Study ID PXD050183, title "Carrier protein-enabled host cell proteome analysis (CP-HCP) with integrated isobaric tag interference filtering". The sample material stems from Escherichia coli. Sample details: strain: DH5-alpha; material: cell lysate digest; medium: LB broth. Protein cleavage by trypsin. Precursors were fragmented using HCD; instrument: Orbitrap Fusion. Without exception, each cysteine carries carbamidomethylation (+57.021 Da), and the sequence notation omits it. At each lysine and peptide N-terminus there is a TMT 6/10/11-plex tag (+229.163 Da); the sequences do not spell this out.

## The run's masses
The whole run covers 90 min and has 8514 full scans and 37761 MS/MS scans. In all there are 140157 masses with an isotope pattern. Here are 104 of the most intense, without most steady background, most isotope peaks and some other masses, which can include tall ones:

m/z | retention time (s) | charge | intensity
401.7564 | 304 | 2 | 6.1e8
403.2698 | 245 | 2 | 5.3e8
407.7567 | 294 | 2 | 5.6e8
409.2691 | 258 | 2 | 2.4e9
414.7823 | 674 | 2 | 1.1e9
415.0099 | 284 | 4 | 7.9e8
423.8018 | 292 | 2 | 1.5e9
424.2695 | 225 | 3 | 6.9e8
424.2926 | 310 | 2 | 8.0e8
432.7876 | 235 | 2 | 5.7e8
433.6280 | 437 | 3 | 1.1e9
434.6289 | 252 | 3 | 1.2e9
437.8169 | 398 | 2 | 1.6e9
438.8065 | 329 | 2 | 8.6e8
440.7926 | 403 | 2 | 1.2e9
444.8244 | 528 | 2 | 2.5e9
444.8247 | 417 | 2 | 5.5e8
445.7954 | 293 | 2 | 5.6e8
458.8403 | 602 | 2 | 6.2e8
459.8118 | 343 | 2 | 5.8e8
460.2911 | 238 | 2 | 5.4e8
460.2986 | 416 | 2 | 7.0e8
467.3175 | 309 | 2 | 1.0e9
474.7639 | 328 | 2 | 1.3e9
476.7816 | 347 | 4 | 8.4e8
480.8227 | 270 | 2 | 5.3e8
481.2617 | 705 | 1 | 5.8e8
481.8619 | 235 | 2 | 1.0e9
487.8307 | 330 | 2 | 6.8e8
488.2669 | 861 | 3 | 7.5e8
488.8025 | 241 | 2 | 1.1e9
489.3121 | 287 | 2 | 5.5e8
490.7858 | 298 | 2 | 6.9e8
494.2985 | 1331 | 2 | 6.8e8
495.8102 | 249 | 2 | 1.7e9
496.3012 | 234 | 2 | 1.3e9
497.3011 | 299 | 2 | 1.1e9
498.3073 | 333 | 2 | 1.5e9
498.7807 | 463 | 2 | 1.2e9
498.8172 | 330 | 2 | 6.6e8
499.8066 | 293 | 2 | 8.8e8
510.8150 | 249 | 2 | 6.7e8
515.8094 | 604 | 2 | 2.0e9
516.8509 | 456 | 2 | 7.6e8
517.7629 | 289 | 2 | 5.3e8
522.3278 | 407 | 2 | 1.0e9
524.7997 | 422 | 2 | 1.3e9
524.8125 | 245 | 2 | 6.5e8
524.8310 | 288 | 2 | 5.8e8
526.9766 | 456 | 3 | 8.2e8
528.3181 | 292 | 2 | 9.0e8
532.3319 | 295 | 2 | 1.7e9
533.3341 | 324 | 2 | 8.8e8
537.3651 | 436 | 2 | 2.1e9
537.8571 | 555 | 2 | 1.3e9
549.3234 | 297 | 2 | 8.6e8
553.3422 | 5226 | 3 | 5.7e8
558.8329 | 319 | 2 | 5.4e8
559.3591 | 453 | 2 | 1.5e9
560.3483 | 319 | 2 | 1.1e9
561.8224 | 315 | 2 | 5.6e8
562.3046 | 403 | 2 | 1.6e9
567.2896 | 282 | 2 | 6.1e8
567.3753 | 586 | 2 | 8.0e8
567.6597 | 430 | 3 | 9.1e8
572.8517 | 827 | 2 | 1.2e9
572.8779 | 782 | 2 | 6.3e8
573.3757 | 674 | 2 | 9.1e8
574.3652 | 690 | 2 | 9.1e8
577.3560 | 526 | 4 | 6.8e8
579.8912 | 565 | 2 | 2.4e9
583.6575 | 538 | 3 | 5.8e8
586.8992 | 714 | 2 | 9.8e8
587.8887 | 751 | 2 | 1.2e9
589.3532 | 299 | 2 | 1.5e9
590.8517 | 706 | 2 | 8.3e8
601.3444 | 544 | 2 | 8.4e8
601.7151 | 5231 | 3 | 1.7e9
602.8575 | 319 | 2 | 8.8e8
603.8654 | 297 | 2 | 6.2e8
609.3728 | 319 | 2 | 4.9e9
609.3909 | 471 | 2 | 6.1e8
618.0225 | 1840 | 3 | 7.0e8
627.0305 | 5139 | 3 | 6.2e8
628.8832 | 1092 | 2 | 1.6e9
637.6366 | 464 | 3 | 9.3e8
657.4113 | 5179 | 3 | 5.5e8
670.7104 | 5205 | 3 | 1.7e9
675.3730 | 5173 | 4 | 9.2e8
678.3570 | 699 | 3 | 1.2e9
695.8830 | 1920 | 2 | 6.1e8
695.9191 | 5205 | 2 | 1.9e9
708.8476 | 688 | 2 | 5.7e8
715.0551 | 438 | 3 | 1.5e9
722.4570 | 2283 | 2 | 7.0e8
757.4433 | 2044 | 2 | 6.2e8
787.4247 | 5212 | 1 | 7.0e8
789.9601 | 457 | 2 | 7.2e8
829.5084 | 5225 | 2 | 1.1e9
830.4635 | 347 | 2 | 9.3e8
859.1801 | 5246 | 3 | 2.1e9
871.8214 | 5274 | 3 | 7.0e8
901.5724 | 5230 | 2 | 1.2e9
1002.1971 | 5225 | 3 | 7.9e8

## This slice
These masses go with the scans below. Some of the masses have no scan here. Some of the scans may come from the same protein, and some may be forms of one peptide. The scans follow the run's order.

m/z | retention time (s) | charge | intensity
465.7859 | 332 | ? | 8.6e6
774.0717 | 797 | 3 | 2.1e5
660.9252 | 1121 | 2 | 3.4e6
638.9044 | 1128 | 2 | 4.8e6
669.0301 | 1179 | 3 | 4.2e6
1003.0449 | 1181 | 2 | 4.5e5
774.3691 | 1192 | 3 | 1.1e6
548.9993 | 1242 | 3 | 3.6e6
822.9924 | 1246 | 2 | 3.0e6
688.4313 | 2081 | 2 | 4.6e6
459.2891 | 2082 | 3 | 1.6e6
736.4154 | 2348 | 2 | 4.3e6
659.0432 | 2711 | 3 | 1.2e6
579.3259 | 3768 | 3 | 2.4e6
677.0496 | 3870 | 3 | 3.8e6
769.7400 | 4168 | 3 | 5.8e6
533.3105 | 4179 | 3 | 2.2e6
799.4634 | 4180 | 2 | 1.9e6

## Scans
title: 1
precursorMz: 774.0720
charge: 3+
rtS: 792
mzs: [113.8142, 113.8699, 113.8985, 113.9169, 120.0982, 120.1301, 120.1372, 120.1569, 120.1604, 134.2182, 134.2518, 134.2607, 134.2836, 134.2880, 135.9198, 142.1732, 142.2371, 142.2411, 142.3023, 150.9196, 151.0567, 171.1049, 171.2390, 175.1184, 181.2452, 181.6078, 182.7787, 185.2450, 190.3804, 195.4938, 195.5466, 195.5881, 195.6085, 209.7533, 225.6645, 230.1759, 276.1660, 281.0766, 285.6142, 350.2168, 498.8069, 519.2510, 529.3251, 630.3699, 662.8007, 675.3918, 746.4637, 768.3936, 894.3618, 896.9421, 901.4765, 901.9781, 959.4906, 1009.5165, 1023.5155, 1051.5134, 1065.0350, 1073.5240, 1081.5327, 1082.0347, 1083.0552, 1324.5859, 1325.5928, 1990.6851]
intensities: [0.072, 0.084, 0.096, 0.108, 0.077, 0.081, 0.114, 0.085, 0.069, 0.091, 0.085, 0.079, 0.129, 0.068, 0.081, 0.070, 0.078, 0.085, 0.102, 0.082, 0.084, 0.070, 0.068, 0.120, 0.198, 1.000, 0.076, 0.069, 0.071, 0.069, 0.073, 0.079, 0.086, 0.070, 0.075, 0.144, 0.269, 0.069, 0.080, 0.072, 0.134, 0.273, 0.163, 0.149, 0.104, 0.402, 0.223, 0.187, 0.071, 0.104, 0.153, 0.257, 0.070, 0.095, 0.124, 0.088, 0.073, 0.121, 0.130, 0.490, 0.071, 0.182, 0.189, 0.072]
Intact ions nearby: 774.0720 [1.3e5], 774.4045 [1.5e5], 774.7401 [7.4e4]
Matches:
1. GLETPLRPPVHEMDNETR (prob. 90%)
Assignments:
* 175.12 = y1
* 276.17 = y2
* 519.25 = y4
* 894.36 = y7
* 1324.59 = y11
* 662.80 = y11^2
* 529.33 = b3
* 630.37 = b4
* 498.81 = b7^2
* 901.48 = b14^2
* 1065.04 = b17-NH3^2
* 768.39 = precursor-NH3^3
* 901.98 = b14^2 isotope
* 1325.59 = y11 isotope

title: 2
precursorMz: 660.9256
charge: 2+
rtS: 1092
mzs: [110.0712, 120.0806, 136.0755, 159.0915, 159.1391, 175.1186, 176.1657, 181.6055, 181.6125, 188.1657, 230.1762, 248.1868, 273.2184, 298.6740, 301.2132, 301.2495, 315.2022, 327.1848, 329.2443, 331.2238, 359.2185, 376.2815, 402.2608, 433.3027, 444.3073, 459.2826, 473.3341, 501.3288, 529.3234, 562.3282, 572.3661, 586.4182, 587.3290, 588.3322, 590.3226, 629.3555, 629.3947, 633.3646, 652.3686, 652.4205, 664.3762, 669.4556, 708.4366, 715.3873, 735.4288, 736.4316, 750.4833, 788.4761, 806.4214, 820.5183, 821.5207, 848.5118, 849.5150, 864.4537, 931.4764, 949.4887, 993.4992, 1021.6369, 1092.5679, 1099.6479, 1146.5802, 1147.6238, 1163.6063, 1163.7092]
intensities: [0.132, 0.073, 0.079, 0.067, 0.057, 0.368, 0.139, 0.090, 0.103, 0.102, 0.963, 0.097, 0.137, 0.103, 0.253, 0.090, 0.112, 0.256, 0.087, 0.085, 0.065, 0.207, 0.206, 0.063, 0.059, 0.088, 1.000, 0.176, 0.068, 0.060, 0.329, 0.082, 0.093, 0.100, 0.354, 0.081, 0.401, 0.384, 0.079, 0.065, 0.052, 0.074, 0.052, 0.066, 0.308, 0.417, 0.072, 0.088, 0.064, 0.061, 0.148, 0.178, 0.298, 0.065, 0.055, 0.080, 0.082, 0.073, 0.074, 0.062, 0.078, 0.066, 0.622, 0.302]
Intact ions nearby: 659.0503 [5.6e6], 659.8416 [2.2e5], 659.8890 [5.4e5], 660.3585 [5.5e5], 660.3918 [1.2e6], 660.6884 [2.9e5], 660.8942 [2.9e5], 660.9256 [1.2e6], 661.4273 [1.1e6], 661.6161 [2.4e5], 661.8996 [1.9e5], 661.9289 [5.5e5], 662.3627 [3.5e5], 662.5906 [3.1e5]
Matches:
1. ATVAYIPK (prob. 99%)
Assignments:
* 376.28 = y1
* 473.33 = y2
* 586.42 = y3
* 820.52 = y5
* 301.21 = b1
* 402.26 = b2
* 501.33 = b3
* 572.37 = b4
* 735.43 = b5
* 848.51 = b6
* 273.22 = a1
* 652.42 = precursor-NH3^2
* 136.08 = immonium Y

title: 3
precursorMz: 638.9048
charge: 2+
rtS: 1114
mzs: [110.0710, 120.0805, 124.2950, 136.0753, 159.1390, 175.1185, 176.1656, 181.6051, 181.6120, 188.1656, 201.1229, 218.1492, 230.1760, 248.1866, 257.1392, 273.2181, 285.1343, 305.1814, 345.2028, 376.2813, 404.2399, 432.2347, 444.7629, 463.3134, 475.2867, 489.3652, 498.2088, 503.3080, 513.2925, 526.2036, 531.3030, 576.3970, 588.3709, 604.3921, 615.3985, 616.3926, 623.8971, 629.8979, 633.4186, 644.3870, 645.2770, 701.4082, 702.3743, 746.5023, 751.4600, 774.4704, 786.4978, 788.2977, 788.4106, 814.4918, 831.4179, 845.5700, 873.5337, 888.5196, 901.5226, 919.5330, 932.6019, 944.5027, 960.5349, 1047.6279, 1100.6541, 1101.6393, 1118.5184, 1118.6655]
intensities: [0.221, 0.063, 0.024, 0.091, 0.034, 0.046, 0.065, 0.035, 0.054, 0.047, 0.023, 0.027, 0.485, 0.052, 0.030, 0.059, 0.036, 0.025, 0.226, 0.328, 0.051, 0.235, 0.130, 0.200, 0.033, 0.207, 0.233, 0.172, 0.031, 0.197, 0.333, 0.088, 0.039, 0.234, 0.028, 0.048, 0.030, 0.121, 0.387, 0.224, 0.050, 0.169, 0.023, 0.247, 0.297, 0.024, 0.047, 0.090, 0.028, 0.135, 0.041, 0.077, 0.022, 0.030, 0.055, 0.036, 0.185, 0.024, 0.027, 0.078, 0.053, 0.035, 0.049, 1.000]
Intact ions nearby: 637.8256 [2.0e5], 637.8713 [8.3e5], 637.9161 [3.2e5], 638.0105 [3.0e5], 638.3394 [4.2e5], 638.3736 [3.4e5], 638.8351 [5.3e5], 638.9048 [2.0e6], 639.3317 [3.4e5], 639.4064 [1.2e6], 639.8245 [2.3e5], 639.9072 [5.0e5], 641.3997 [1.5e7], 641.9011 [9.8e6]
Matches:
1. DSVIGLSK (prob. 99%)
Assignments:
* 376.28 = y1
* 463.31 = y2
* 576.40 = y3
* 633.42 = y4
* 746.50 = y5
* 845.57 = y6
* 932.60 = y7
* 345.20 = b1
* 432.23 = b2
* 531.30 = b3
* 644.39 = b4
* 701.41 = b5
* 814.49 = b6
* 901.52 = b7
* 615.40 = y4-H2O
* 616.39 = y4-NH3
* 513.29 = b3-H2O
* 404.24 = a2
* 503.31 = a3
* 786.50 = a6
* 873.53 = a7
* 629.90 = precursor-H2O^2
* 201.12 = internal LS

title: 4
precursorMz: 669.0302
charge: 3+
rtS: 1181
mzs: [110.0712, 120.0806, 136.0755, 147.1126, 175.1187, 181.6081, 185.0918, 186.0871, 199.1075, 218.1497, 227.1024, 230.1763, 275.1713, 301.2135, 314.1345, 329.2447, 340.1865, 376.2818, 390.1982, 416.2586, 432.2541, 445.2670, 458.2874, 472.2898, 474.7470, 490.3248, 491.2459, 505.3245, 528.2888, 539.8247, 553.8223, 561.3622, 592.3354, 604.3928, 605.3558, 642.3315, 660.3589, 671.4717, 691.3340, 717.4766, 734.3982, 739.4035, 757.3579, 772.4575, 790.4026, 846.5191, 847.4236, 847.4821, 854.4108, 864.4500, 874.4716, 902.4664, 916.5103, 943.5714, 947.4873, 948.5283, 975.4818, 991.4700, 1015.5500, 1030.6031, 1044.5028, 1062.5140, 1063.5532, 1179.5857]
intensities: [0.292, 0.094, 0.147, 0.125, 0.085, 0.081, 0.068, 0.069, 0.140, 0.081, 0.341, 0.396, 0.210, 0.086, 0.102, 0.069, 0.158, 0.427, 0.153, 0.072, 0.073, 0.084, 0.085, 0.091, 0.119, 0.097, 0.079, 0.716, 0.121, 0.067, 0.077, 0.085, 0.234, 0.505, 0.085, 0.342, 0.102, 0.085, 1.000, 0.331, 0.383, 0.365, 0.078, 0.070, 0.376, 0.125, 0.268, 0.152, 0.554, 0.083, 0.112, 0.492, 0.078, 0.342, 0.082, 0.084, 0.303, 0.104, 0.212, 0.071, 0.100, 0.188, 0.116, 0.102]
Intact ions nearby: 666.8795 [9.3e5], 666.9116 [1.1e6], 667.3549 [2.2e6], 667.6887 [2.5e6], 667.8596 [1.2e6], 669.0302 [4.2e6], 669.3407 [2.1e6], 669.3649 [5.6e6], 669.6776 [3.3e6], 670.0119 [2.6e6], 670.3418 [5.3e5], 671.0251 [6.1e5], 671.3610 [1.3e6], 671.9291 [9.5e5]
Matches:
1. AMGSDVGQSPELVEK (prob. 99%)
Assignments:
* 376.28 = y1
* 505.32 = y2
* 604.39 = y3
* 717.48 = y4
* 846.52 = y5
* 943.57 = y6
* 472.29 = y6^2
* 1030.60 = y7
* 301.21 = b1
* 432.25 = b2
* 691.33 = b5
* 790.40 = b6
* 847.42 = b7
* 975.48 = b8
* 1062.51 = b9
* 1044.50 = b9-H2O
* 947.49 = a8
* 314.13 = internal SPE
* 340.19 = internal PEL

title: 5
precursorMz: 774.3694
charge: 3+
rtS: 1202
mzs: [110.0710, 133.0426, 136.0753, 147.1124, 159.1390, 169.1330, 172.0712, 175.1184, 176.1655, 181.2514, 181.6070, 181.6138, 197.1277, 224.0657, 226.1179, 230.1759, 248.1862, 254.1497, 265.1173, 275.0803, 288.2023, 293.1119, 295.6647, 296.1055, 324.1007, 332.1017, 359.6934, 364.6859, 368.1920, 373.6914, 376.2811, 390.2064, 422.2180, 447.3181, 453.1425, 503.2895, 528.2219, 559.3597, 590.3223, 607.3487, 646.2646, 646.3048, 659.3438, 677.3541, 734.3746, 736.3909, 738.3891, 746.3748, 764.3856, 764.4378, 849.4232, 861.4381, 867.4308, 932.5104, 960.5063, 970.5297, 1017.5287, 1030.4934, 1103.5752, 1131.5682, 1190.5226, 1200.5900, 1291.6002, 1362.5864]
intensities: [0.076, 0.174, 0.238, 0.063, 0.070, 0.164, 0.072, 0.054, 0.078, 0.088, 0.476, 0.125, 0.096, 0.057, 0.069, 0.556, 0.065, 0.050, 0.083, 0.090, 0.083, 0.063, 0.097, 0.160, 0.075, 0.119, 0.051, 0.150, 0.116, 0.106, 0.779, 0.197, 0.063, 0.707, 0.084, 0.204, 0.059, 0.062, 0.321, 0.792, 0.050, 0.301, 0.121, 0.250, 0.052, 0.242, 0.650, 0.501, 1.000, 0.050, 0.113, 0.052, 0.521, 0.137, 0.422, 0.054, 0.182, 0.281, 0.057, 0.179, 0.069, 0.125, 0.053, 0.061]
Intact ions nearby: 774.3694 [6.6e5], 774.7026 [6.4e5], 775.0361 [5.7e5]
Matches:
1. CLSSSPVGNCYEMCAK (prob. 99%)
Assignments:
* 376.28 = y1
* 447.32 = y2
* 607.35 = y3
* 738.39 = y4
* 867.43 = y5
* 1030.49 = y6
* 1190.52 = y7
* 390.21 = b1
* 503.29 = b2
* 590.32 = b3
* 677.35 = b4
* 764.39 = b5
* 861.44 = b6
* 960.51 = b7
* 1017.53 = b8
* 1131.57 = b9
* 1291.60 = b10
* 295.66 = y3-NH3^2
* 849.42 = y5-H2O
* 659.34 = b4-H2O
* 746.37 = b5-H2O
* 736.39 = a5
* 932.51 = a7
* 1103.58 = a9
* 169.13 = internal PV-CO
* 172.07 = internal GN
* 197.13 = internal PV
* 254.15 = internal PVG
* 275.08 = internal NC
* 296.11 = internal CY-CO
* 324.10 = internal CY
* 332.10 = internal GNC
* 368.19 = internal PVGN
* 133.04 = immonium C(cam)
* 136.08 = immonium Y

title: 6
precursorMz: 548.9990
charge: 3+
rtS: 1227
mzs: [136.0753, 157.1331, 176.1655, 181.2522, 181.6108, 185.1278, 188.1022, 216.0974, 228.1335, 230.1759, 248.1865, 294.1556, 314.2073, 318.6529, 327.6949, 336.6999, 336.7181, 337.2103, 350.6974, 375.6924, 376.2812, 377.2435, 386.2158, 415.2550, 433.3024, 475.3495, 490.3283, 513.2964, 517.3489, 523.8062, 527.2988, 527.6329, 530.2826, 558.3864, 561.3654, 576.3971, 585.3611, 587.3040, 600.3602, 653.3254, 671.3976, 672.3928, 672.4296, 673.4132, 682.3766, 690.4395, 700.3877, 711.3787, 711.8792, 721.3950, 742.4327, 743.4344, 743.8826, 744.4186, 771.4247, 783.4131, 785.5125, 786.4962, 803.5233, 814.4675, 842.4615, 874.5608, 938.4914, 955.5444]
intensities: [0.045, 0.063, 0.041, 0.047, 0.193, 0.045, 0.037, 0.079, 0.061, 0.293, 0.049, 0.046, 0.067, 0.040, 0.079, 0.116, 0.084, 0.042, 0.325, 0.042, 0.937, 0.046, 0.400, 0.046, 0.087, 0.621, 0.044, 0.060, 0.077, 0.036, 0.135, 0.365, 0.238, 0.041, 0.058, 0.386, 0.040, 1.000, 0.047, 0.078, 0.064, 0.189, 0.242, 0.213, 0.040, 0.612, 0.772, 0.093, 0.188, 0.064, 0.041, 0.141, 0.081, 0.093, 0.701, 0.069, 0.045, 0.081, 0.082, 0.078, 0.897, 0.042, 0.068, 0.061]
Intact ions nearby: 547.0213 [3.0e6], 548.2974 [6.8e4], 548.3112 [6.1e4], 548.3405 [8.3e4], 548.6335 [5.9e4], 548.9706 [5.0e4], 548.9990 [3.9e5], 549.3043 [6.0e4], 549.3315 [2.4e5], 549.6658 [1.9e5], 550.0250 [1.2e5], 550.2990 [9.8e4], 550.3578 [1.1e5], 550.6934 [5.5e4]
Matches:
1. GGADGIAAINTVK (prob. 99%)
Assignments:
* 376.28 = y1
* 475.35 = y2
* 576.40 = y3
* 690.44 = y4
* 803.52 = y5
* 874.56 = y6
* 415.26 = b3
* 530.28 = b4
* 587.30 = b5
* 700.39 = b6
* 771.42 = b7
* 842.46 = b8
* 955.54 = b9
* 558.39 = y3-H2O
* 672.43 = y4-H2O
* 673.41 = y4-NH3
* 336.72 = y4-H2O^2
* 337.21 = y4-NH3^2
* 785.51 = y5-H2O
* 786.50 = y5-NH3
* 682.38 = b6-H2O
* 672.39 = a6
* 743.43 = a7
* 814.47 = a8
* 157.13 = internal IA-CO
* 185.13 = internal IA
* 216.10 = internal NT
* 228.13 = internal IN

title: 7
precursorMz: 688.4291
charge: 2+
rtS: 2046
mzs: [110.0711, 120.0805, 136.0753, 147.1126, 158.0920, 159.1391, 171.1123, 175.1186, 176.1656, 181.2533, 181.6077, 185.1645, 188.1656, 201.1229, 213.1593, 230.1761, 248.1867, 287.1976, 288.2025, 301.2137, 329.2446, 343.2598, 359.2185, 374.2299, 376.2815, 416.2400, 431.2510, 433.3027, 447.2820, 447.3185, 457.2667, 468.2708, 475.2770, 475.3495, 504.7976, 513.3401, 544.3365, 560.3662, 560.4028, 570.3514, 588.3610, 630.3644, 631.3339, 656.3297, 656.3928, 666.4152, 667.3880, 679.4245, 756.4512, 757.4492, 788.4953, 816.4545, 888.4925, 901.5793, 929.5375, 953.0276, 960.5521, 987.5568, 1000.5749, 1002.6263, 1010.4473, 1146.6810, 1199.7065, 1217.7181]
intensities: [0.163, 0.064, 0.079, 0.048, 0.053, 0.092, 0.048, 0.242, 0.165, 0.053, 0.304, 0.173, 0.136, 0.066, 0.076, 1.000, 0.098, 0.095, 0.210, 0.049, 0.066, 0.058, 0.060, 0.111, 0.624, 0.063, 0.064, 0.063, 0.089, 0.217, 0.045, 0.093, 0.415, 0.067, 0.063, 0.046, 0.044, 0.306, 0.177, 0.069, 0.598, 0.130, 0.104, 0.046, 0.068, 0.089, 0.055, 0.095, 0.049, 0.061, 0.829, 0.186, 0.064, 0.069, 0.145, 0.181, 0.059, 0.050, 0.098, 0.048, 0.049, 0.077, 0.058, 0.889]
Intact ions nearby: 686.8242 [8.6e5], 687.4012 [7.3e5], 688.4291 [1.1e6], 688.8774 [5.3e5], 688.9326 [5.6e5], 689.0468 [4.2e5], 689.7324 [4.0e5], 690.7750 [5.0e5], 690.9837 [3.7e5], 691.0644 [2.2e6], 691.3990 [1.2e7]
Matches:
1. GSTLPMLAK (prob. 99%)
Assignments:
* 376.28 = y1
* 447.32 = y2
* 560.40 = y3
* 788.50 = y5
* 901.58 = y6
* 1002.63 = y7
* 287.20 = b1
* 374.23 = b2
* 475.28 = b3
* 588.36 = b4
* 816.45 = b6
* 929.54 = b7
* 1000.57 = b8
* 457.27 = b3-H2O
* 570.35 = b4-H2O
* 447.28 = a3
* 560.37 = a4
* 679.42 = precursor-H2O^2

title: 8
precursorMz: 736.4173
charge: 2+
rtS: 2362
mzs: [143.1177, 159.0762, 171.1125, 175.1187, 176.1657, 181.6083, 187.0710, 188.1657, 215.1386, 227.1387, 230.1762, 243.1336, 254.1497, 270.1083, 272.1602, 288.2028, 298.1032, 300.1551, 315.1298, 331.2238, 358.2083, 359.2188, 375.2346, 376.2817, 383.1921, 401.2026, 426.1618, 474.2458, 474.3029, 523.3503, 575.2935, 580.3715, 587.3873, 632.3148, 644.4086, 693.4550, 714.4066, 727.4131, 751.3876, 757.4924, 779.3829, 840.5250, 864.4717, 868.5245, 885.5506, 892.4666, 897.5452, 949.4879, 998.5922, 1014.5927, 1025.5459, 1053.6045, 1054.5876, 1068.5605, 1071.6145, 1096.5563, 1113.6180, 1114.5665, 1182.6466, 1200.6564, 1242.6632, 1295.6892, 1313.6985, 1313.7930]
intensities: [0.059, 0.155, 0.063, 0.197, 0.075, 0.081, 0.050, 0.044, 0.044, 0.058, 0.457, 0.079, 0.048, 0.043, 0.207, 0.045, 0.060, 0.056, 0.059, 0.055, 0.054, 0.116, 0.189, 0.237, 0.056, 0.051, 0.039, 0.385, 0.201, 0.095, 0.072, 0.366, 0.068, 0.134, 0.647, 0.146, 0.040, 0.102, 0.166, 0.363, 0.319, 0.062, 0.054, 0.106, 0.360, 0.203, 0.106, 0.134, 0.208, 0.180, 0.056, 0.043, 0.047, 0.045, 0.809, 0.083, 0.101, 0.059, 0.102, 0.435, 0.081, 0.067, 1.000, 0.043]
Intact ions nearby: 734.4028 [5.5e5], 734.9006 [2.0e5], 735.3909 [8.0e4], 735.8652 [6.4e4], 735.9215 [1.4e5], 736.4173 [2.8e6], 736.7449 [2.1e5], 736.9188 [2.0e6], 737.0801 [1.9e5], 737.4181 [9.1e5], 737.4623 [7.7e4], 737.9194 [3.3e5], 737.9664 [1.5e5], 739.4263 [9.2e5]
Matches:
1. EDTGFIGFK (prob. 99%)
Assignments:
* 376.28 = y1
* 523.35 = y2
* 580.37 = y3
* 693.46 = y4
* 840.53 = y5
* 897.55 = y6
* 998.59 = y7
* 1113.62 = y8
* 359.22 = b1
* 474.25 = b2
* 575.29 = b3
* 632.31 = b4
* 779.38 = b5
* 892.47 = b6
* 949.49 = b7
* 1096.56 = b8
* 331.22 = a1
* 751.39 = a5
* 864.47 = a6
* 1068.56 = a8
* 727.41 = precursor-H2O^2

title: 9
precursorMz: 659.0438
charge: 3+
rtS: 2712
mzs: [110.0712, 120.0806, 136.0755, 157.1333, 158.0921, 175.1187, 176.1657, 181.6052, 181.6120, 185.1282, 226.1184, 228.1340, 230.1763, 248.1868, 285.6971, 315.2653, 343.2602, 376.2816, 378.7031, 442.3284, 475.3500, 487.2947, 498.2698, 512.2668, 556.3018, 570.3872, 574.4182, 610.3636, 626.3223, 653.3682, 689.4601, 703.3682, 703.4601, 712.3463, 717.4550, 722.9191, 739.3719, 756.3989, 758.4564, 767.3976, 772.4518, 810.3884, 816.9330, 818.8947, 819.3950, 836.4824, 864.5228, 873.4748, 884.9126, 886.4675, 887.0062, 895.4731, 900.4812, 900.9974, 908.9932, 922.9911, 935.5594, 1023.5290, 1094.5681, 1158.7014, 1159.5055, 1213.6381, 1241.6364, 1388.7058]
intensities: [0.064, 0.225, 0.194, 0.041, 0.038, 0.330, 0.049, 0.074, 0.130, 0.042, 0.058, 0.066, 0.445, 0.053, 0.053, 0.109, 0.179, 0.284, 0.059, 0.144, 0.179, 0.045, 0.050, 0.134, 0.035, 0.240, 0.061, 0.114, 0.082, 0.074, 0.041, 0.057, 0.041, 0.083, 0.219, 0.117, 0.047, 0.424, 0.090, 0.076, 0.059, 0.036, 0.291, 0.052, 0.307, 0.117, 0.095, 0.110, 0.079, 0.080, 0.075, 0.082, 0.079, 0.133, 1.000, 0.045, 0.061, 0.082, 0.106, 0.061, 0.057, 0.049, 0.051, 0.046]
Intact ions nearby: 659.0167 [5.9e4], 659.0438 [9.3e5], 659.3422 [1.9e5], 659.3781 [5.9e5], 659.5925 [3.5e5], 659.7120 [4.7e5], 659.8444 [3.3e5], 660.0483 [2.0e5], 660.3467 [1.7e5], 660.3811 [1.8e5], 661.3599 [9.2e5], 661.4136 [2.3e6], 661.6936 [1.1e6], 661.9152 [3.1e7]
Matches:
1. IVQFFAQRPQVQER (prob. 99%)
Assignments:
* 175.12 = y1
* 756.40 = y6
* 378.70 = y6^2
* 556.30 = y9^2
* 703.37 = y11^2
* 767.40 = y12^2
* 816.93 = y13^2
* 343.26 = b1
* 442.33 = b2
* 570.39 = b3
* 717.46 = b4
* 864.52 = b5
* 935.56 = b6
* 610.36 = b8^2
* 722.92 = b10^2
* 772.45 = b11^2
* 836.48 = b12^2
* 901.00 = b13^2
* 158.09 = y1-NH3
* 739.37 = y6-NH3
* 895.47 = y7-NH3
* 1023.53 = y8-NH3
* 512.27 = y8-NH3^2
* 1094.57 = y9-NH3
* 1241.64 = y10-NH3
* 1388.71 = y11-NH3
* 315.27 = a1
* 689.46 = a4
* 653.37 = precursor-NH3^3
* 226.12 = internal PQ
* 228.13 = internal VQ
* 120.08 = immonium F

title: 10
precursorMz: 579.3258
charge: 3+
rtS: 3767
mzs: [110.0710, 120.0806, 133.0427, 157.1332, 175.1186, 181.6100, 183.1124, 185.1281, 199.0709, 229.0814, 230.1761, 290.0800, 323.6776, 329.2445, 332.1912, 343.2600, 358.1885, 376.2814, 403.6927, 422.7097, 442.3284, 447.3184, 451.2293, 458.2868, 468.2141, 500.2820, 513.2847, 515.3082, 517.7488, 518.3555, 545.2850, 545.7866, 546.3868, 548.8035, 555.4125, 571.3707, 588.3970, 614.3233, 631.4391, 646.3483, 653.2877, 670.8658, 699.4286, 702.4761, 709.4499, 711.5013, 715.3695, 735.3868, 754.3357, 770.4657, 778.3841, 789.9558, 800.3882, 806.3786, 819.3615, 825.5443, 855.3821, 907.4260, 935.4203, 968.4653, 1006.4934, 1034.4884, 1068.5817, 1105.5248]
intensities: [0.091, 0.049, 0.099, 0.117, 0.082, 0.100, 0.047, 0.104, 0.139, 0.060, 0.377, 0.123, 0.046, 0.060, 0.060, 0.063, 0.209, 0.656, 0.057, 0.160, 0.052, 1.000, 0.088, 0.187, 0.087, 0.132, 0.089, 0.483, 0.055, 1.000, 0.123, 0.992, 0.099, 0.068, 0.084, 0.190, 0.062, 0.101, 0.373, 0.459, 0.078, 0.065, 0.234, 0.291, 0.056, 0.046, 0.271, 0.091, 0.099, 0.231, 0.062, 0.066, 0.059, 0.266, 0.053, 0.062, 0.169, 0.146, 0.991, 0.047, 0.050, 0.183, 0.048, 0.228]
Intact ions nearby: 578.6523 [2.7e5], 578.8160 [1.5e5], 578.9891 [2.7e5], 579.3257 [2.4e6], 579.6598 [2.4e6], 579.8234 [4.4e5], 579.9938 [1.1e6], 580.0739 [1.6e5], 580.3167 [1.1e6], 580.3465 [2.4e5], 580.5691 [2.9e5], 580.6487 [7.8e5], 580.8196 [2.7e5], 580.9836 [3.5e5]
Matches:
1. IGDMCEVALAAK (prob. 99%)
Assignments:
* 376.28 = y1
* 447.32 = y2
* 518.36 = y3
* 631.44 = y4
* 702.48 = y5
* 343.26 = b1
* 515.31 = b3
* 646.35 = b4
* 806.38 = b5
* 935.42 = b6
* 1034.49 = b7
* 1105.52 = b8
* 778.38 = a5
* 907.43 = a6
* 1006.49 = a7
* 157.13 = internal AL-CO
* 185.13 = internal AL
* 133.04 = immonium C(cam)

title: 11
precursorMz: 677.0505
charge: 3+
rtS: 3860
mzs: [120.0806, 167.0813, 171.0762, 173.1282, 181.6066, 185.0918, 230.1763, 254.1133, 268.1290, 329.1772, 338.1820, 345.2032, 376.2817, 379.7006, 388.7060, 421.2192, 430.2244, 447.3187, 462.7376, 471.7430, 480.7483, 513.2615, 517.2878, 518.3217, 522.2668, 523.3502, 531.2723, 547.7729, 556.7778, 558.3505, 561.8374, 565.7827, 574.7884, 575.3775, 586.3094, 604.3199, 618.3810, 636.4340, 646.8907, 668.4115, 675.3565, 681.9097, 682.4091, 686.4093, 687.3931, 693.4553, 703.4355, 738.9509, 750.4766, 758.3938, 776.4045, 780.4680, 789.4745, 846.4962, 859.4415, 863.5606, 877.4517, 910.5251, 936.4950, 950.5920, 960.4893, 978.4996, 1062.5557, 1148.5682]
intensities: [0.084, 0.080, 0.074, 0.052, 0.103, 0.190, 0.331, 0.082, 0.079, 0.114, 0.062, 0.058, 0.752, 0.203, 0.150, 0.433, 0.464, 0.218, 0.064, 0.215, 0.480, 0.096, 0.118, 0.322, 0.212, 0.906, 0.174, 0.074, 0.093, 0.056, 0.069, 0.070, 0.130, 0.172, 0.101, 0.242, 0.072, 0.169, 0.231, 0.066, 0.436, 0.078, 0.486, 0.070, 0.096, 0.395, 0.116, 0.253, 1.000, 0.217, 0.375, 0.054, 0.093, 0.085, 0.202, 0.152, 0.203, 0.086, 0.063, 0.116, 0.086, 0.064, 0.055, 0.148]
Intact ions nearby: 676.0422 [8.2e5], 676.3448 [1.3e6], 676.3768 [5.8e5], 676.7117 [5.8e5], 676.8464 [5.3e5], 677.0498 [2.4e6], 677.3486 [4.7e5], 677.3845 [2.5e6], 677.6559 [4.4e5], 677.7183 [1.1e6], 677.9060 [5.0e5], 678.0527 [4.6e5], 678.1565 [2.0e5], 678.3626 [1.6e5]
Matches:
1. DATSATTTTSLGGLFK (prob. 99%)
Assignments:
* 376.28 = y1
* 523.35 = y2
* 636.43 = y3
* 693.46 = y4
* 750.48 = y5
* 863.56 = y6
* 950.59 = y7
* 345.20 = b1
* 517.29 = b3
* 604.32 = b4
* 675.36 = b5
* 776.40 = b6
* 877.45 = b7
* 978.50 = b8
* 586.31 = b4-H2O
* 758.39 = b6-H2O
* 859.44 = b7-H2O
* 960.49 = b8-H2O
* 1148.57 = b10-H2O
* 120.08 = immonium F

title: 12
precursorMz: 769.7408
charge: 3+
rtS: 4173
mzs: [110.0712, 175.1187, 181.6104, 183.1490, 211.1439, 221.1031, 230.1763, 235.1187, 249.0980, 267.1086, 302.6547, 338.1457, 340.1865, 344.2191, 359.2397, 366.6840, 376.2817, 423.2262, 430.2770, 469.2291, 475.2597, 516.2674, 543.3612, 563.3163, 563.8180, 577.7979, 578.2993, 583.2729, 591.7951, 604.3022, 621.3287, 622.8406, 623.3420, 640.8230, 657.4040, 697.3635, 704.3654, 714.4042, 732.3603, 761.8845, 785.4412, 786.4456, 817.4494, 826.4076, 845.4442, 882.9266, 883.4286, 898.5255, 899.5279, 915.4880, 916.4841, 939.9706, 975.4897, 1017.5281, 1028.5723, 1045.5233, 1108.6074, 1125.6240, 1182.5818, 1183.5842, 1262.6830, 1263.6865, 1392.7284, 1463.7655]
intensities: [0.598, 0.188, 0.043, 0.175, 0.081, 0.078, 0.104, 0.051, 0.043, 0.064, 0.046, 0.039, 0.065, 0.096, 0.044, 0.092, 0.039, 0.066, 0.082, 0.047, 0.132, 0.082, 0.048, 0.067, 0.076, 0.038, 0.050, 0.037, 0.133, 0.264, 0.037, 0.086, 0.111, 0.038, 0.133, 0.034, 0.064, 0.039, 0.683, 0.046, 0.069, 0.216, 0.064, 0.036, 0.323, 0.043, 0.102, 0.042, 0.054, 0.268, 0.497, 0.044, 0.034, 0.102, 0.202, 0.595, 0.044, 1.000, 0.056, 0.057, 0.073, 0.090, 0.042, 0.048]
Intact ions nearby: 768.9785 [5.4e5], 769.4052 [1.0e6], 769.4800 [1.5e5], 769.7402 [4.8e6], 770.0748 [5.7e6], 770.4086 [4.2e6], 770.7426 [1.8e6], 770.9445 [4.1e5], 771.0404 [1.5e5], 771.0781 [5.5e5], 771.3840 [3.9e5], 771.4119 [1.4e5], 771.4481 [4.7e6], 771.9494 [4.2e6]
Matches:
1. NMEQIAEHPLEENLAALR (prob. 99%)
Assignments:
* 175.12 = y1
* 359.24 = y3
* 430.28 = y4
* 543.36 = y5
* 657.40 = y6
* 786.45 = y7
* 915.49 = y8
* 1028.57 = y9
* 1125.62 = y10
* 563.32 = y10^2
* 1262.68 = y11
* 344.22 = b1
* 475.26 = b2
* 604.30 = b3
* 732.36 = b4
* 845.44 = b5
* 916.48 = b6
* 1045.52 = b7
* 1182.58 = b8
* 591.80 = b8^2
* 1392.73 = b10
* 882.93 = b13^2
* 1108.61 = y10-NH3
* 622.84 = y11-H2O^2
* 623.34 = y11-NH3^2
* 583.27 = b8-NH3^2
* 704.37 = a4
* 817.45 = a5
* 1017.53 = a7
* 183.15 = internal PL-CO
* 211.14 = internal PL
* 235.12 = internal HP
* 249.10 = internal EH-H2O
* 267.11 = internal EH
* 338.15 = internal AEH
* 340.19 = internal PLE
* 469.23 = internal PLEE
* 110.07 = immonium H
* 563.82 = y10^2 isotope
* 1183.58 = b8 isotope
* 1263.69 = y11 isotope

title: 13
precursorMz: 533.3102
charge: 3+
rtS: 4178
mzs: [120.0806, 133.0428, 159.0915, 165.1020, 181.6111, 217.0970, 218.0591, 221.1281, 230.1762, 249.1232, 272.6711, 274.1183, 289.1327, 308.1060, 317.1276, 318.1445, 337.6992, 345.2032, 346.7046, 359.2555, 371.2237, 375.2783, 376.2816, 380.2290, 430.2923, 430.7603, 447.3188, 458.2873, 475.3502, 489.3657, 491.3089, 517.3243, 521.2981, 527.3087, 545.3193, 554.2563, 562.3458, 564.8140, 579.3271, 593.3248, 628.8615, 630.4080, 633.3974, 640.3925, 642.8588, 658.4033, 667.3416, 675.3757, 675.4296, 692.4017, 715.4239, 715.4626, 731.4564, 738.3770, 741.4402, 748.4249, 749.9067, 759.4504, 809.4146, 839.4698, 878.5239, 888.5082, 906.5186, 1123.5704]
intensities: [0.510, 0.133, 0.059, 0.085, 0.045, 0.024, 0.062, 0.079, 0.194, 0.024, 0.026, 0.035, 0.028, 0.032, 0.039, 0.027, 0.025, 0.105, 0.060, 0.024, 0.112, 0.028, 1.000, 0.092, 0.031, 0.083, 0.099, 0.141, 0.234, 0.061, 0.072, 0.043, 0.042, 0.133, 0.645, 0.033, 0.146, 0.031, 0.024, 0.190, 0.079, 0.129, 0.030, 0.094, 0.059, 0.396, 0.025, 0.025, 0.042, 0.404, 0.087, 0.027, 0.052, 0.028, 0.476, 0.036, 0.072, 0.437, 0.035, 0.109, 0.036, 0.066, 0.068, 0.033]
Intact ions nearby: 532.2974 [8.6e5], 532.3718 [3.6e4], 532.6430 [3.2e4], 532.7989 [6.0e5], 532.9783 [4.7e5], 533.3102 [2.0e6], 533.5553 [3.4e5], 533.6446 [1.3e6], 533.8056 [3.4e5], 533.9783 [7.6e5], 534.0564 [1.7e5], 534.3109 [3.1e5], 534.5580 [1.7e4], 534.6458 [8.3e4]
Matches:
1. DLSITFCGVK (prob. 99%)
Assignments:
* 376.28 = y1
* 475.35 = y2
* 692.40 = y4
* 346.70 = y4^2
* 839.47 = y5
* 527.31 = y7^2
* 345.20 = b1
* 458.29 = b2
* 545.32 = b3
* 658.40 = b4
* 759.45 = b5
* 906.52 = b6
* 1123.57 = b8
* 359.26 = y1-NH3
* 675.38 = y4-NH3
* 640.39 = b4-H2O
* 741.44 = b5-H2O
* 888.51 = b6-H2O
* 430.29 = a2
* 517.32 = a3
* 630.41 = a4
* 731.46 = a5
* 878.52 = a6
* 218.06 = internal CG
* 221.13 = internal TF-CO
* 249.12 = internal TF
* 120.08 = immonium F
* 133.04 = immonium C(cam)

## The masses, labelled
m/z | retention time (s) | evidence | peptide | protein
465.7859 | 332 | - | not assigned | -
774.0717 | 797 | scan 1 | GLETPLRPPVHEMDNETR | folE
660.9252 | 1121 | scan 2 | ATVAYIPK | folE
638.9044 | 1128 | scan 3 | DSVIGLSK | folE
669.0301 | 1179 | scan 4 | AMGSDVGQSPELVEK | preA
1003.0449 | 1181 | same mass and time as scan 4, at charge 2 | AMGSDVGQSPELVEK | preA
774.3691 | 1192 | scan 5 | CLSSSPVGNCYEMCAK | preA
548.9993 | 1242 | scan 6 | GGADGIAAINTVK | preA
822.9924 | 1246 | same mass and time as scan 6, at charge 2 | GGADGIAAINTVK | preA
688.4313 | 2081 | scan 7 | GSTLPMLAK | preA
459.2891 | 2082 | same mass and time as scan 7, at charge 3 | GSTLPMLAK | preA
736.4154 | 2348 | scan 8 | EDTGFIGFK | preA
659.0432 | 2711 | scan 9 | IVQFFAQRPQVQER | folE
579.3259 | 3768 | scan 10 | IGDMCEVALAAK | preA
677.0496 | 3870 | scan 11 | DATSATTTTSLGGLFK | folE
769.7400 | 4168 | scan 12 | NMEQIAEHPLEENLAALR | preA
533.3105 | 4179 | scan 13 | DLSITFCGVK | preA
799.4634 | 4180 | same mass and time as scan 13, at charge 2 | DLSITFCGVK | preA

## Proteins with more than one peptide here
- Scans 1, 2, 3, 9 and 11: 5 peptides of GTP cyclohydrolase 1 (folE, P0A6T7). These scans cover residues 19-36, 122-137, 141-154 and 190-205 of its 222 residues.
- Scans 4, 5, 6, 7, 8, 10, 12 and 13: 8 peptides of NAD-dependent dihydropyrimidine dehydrogenase subunit PreA (preA, Q8X643). These scans cover residues 5-14, 20-35, 67-93, 144-158, 166-174, 179-190 and 192-204 of its 411 residues.